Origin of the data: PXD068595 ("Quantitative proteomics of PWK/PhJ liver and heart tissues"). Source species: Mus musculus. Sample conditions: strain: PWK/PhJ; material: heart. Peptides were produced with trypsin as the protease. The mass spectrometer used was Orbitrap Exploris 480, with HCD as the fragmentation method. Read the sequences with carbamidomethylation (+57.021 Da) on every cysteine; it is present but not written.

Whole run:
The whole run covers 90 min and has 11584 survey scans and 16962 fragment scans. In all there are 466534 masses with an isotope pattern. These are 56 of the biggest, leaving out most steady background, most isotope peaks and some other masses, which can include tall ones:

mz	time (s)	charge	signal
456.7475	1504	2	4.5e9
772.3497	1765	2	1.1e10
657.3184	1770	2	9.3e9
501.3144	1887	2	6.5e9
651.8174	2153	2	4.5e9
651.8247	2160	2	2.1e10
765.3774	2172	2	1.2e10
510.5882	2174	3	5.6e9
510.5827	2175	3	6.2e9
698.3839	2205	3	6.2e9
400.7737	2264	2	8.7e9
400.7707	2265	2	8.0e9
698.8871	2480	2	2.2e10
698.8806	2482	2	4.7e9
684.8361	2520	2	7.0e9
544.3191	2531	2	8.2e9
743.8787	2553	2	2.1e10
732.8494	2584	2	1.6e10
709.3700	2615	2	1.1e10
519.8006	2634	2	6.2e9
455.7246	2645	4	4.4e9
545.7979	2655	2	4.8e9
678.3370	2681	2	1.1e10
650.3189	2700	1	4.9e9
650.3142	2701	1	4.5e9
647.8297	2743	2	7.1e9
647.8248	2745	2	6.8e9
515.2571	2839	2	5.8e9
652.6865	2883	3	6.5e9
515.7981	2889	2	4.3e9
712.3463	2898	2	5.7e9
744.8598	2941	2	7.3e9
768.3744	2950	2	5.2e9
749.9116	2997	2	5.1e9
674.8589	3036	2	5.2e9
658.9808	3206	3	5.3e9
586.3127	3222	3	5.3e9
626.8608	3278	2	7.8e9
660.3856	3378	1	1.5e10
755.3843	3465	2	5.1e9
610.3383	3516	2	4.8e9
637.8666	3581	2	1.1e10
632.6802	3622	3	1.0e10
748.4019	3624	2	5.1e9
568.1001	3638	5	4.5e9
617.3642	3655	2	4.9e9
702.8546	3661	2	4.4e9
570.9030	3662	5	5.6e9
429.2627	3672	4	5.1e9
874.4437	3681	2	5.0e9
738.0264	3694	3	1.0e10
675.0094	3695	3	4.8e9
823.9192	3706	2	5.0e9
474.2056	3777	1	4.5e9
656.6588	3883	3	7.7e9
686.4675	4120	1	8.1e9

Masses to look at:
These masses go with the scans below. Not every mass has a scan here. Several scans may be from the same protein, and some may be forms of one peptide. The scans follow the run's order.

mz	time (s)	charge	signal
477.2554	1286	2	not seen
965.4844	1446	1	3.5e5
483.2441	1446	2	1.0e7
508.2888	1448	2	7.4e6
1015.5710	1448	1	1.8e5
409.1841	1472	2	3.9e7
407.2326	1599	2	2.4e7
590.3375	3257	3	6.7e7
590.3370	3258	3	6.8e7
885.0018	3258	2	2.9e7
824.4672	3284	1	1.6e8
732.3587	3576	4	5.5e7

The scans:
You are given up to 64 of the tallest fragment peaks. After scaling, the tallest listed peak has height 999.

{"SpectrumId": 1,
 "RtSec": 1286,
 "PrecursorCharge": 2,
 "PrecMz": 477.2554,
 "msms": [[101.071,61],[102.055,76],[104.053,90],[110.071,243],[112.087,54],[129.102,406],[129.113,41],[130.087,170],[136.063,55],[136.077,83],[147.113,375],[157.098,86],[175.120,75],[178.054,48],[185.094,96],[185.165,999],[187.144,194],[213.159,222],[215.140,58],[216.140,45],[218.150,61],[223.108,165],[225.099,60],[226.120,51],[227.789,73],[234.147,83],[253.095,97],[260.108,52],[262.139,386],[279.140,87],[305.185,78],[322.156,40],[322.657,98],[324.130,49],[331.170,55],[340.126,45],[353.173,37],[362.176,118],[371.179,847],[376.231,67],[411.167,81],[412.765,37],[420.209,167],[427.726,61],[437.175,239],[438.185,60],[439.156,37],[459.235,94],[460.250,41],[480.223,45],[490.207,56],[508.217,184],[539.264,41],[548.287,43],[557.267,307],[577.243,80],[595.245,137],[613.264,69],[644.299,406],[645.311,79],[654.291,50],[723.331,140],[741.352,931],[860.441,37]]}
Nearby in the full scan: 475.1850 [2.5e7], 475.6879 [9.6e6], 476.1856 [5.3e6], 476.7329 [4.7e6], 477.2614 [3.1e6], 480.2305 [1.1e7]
Fragment matches: 147.113 is y1; 234.147 is y2; 305.185 is y3; 420.209 is y4; 557.267 is y5; 279.140 is y5(2+); 644.299 is y6; 322.657 is y6(2+); 741.352 is y7; 371.179 is y7(2+); 427.726 is y8(2+); 213.159 is b2; 129.102 is y1-18; 130.087 is y1-17; 539.264 is y5-18; 723.331 is y7-18; 362.176 is y7-18(2+); 185.165 is a2; 157.098 is PS-28 internal; 185.094 is PS internal; 225.099 is SH internal; 253.095 is HD internal; 324.130 is HDA internal; 340.126 is SHD internal; 437.175 is PSHD internal; 508.217 is PSHDA internal; 595.245 is PSHDAS internal; 110.071 is imm(H)
Proposed peptide: VLPSHDASK 99%
Source protein: Filamin-C (Flnc, Q8VHX6)

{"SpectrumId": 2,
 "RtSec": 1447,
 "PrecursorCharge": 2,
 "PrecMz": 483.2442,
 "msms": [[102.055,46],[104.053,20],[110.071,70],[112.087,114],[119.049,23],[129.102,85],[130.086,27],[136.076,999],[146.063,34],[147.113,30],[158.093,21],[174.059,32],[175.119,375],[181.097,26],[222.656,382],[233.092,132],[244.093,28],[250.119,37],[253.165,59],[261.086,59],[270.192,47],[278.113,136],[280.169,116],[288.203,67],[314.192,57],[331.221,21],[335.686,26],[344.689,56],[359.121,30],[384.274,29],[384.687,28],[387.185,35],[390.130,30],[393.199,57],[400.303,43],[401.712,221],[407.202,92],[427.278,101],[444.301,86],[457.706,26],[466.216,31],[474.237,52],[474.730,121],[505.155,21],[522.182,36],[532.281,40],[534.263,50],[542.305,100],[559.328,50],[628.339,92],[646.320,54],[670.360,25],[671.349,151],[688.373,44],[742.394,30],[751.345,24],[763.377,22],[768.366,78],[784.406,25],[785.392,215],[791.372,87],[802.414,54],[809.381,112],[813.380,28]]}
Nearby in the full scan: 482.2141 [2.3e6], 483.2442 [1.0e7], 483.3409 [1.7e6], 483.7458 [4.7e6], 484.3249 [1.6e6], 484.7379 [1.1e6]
Fragment matches: 175.119 is y1; 331.221 is y2; 444.301 is y3; 559.328 is y4; 280.169 is y4(2+); 688.373 is y5; 344.689 is y5(2+); 802.414 is y6; 401.712 is y6(2+); 278.113 is b2; 522.182 is b4; 791.372 is b6; 158.093 is y1-17; 314.192 is y2-17; 427.278 is y3-17; 542.305 is y4-17; 670.360 is y5-18; 671.349 is y5-17; 335.686 is y5-18(2+); 784.406 is y6-18; 785.392 is y6-17; 393.199 is y6-17(2+); 261.086 is b2-17; 390.130 is b3-17; 505.155 is b4-17; 387.185 is b6-18(2+); 250.119 is a2; 763.377 is a6; 474.237 is precursor-18(2+); 474.730 is precursor-17(2+); 244.093 is NE internal; 270.192 is IR internal; 359.121 is NED internal; 102.055 is imm(E); 112.087 is imm(R-17); 136.076 is imm(Y)
Proposed peptide: YNEDIRR 99%
Source protein: Mitochondrial fission 1 protein (Fis1, Q9CQ92)

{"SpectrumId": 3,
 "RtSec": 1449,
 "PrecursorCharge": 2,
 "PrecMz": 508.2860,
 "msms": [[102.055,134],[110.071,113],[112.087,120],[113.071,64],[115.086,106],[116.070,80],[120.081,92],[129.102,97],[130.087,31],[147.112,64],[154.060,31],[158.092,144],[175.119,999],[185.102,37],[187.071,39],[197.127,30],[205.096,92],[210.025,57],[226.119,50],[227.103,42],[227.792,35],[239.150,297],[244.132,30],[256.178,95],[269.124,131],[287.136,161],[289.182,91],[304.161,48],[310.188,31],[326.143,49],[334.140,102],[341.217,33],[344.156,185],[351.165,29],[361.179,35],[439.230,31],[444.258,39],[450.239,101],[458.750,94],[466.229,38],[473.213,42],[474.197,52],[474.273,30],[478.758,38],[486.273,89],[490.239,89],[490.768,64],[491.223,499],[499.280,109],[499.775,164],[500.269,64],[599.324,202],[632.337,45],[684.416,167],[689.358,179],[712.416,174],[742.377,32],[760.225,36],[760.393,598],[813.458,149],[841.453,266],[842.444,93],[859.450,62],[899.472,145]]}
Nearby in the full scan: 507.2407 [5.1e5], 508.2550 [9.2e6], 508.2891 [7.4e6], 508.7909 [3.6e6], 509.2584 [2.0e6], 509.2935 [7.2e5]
Fragment matches: 175.119 is y1; 304.161 is y2; 474.273 is y4; 632.337 is y6; 689.358 is y7; 760.393 is y8; 458.750 is y9(2+); 256.178 is b2; 599.324 is b7; 712.416 is b8; 841.453 is b9; 158.092 is y1-17; 287.136 is y2-17; 742.377 is y8-18; 899.472 is y9-17; 450.239 is y9-17(2+); 239.150 is b2-17; 310.188 is b3-17; 684.416 is a8; 813.458 is a9; 499.280 is precursor-18(2+); 499.775 is precursor-17(2+); 102.055 is imm(E); 112.087 is imm(R-17)
Proposed peptide: VRAGGTGLER 99%
Source protein: Filamin-C (Flnc, Q8VHX6)

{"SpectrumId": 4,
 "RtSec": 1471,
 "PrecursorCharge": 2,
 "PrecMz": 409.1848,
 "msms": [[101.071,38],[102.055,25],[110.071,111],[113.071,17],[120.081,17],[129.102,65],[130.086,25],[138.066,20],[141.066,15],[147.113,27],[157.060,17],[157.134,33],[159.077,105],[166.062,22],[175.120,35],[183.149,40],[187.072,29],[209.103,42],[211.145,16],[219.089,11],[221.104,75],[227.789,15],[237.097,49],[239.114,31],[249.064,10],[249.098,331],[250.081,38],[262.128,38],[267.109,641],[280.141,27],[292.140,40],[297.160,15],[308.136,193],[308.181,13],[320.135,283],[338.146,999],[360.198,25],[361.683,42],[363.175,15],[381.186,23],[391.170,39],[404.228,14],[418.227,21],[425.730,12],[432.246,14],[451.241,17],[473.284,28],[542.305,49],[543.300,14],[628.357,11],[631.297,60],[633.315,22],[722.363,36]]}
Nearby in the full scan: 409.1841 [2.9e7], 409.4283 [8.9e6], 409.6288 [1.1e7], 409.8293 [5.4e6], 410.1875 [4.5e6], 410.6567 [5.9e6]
Fragment matches: no ion series assigned
Proposed peptide: no reliable match

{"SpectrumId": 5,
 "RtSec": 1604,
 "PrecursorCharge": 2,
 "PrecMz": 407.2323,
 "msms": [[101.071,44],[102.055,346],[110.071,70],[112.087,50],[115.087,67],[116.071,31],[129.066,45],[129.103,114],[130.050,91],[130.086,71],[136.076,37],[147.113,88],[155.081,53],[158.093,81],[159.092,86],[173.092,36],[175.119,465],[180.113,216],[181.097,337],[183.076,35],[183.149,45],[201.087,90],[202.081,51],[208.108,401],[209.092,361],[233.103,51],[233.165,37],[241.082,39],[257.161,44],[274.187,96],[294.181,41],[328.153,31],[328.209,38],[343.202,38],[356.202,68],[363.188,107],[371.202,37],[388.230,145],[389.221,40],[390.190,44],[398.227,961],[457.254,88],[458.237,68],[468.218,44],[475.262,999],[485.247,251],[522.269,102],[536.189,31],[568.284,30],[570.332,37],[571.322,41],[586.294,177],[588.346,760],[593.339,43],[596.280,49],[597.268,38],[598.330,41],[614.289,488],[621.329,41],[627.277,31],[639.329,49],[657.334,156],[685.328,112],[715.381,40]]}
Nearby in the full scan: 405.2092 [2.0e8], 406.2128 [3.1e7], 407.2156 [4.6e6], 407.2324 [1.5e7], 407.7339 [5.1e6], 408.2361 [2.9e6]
Fragment matches: 175.119 is y1; 274.187 is y2; 388.230 is y3; 475.262 is y4; 588.346 is y5; 343.202 is y6(2+); 158.093 is y1-17; 257.161 is y2-17; 371.202 is y3-17; 457.254 is y4-18; 458.237 is y4-17; 570.332 is y5-18; 571.322 is y5-17; 208.108 is b2-18; 209.092 is b2-17; 522.269 is b5-18; 621.329 is b6-18; 101.071 is a1; 398.227 is precursor-18(2+); 202.081 is SN internal; 112.087 is imm(R-17)
Proposed peptide: QPISNVR 99%
Source protein: Small muscular protein (Smpx, Q9DC77)

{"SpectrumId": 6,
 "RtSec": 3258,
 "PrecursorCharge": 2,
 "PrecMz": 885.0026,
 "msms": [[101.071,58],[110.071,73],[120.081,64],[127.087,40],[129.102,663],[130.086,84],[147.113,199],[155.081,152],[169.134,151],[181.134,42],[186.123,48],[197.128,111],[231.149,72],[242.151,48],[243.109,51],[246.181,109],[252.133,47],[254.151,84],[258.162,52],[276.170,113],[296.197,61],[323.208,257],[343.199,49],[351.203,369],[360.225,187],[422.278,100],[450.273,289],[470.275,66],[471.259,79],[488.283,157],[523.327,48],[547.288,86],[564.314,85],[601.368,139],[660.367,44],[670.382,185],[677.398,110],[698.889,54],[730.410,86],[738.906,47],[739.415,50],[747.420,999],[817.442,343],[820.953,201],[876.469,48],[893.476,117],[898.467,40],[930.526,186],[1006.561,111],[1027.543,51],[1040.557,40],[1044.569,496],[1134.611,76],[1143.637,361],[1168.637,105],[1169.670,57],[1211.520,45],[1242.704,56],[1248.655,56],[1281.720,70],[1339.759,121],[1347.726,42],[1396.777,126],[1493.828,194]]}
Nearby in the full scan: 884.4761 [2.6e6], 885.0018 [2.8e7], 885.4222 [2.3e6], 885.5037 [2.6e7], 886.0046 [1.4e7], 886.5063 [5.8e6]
Fragment matches: 147.113 is y1; 246.181 is y2; 360.225 is y3; 488.283 is y4; 601.368 is y5; 730.410 is y6; 817.442 is y7; 930.526 is y8; 1044.569 is y9; 1143.637 is y10; 1242.704 is y11; 1339.759 is y12; 670.382 is y12(2+); 1396.777 is y13; 698.889 is y13(2+); 1493.828 is y14; 747.420 is y14(2+); 820.953 is y15(2+); 276.170 is b2; 1168.637 is b11; 1281.720 is b12; 129.102 is y1-18; 130.086 is y1-17; 343.199 is y3-17; 470.275 is y4-18; 471.259 is y4-17; 1027.543 is y9-17; 738.906 is y14-17(2+); 258.162 is b2-18; 127.087 is PG-28 internal; 155.081 is PG internal; 169.134 is PV-28 internal; 197.128 is PV internal; 242.151 is IQ internal; 243.109 is QN internal; 252.133 is PGP internal; 254.151 is GPV internal; 296.197 is PVV internal; 351.203 is PGPV internal; 450.273 is PGPVV internal; 523.327 is PVVNL internal; 564.314 is PGPVVN internal; 101.071 is imm(Q); 120.081 is imm(F)
Proposed peptide: KFPGPVVNLSEIQNVK 99%
Source protein: Small muscular protein (Smpx, Q9DC77)

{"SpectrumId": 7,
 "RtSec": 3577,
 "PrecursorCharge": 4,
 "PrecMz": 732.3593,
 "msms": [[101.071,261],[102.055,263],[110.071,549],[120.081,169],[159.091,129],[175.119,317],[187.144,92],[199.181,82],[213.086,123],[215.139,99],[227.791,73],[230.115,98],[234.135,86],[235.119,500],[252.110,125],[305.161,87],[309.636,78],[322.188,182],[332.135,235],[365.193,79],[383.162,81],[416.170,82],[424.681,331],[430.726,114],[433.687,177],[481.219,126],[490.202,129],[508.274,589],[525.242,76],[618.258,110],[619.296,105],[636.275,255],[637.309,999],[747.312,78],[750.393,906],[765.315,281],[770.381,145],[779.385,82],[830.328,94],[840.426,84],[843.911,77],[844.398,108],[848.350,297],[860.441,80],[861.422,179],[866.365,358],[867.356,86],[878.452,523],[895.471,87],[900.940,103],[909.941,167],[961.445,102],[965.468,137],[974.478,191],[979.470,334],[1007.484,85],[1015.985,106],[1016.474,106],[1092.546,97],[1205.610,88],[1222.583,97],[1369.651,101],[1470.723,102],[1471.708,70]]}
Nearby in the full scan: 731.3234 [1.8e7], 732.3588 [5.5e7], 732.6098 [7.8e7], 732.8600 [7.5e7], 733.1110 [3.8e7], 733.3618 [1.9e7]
Fragment matches: no ion series assigned
Proposed peptide: unknown

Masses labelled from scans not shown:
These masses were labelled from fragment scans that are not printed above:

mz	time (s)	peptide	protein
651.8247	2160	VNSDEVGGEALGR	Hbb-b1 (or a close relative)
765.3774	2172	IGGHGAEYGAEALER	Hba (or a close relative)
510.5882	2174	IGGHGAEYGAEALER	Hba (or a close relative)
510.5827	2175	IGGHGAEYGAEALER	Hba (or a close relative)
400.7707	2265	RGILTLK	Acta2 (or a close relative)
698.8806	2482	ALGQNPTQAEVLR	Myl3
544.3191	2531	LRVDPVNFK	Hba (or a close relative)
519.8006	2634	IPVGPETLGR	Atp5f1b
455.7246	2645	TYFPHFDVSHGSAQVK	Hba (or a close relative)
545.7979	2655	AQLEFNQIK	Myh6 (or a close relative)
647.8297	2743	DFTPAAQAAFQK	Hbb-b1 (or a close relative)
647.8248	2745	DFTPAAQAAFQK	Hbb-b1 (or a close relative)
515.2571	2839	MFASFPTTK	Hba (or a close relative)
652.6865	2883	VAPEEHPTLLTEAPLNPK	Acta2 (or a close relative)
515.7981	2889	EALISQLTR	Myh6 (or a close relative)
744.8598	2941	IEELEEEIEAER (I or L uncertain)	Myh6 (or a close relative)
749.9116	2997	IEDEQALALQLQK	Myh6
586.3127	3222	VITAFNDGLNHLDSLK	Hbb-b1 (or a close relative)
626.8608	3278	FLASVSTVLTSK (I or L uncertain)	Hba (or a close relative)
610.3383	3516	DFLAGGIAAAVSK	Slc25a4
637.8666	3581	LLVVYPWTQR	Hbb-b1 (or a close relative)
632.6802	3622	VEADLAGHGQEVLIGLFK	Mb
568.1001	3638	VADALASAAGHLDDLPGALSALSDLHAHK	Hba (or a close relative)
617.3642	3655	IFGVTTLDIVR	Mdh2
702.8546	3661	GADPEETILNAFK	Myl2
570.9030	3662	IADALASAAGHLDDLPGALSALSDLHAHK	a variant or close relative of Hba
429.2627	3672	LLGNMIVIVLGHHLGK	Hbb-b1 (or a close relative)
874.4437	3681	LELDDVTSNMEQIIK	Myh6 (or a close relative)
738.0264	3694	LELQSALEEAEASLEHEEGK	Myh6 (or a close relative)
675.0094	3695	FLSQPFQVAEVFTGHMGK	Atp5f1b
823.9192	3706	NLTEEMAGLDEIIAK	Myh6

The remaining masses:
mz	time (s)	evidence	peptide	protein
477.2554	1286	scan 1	VLPSHDASK	Flnc
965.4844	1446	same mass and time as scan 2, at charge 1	YNEDIRR	Fis1
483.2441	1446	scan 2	YNEDIRR	Fis1
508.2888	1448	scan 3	VRAGGTGLER	Flnc
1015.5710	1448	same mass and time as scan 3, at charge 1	VRAGGTGLER	Flnc
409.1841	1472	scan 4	unassigned	-
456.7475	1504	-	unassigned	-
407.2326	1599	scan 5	QPISNVR	Smpx
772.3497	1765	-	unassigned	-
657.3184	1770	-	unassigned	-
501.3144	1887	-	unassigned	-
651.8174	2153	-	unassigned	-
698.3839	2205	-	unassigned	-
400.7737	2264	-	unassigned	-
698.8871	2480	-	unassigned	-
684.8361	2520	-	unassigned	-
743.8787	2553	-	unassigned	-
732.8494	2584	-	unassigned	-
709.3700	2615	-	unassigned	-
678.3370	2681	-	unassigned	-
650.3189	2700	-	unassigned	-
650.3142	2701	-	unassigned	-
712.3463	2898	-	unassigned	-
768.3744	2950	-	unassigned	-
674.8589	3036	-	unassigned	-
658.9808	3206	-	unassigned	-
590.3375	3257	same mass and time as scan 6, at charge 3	KFPGPVVNLSEIQNVK	Smpx
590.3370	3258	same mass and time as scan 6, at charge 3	KFPGPVVNLSEIQNVK	Smpx
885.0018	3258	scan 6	KFPGPVVNLSEIQNVK	Smpx
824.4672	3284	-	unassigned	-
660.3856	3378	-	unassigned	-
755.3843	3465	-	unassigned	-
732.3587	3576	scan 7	unassigned	-
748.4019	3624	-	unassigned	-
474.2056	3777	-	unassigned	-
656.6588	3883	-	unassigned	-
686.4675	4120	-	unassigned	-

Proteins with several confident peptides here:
- Scans 1 and 3: 2 peptides of Filamin-C (Flnc, Q8VHX6). These scans cover residues 1534-1542 and 2318-2327 of its 2726 residues.
- Scans 5 and 6: 2 peptides of Small muscular protein (Smpx, Q9DC77). These scans cover residues 4-10 and 59-74 of its 85 residues.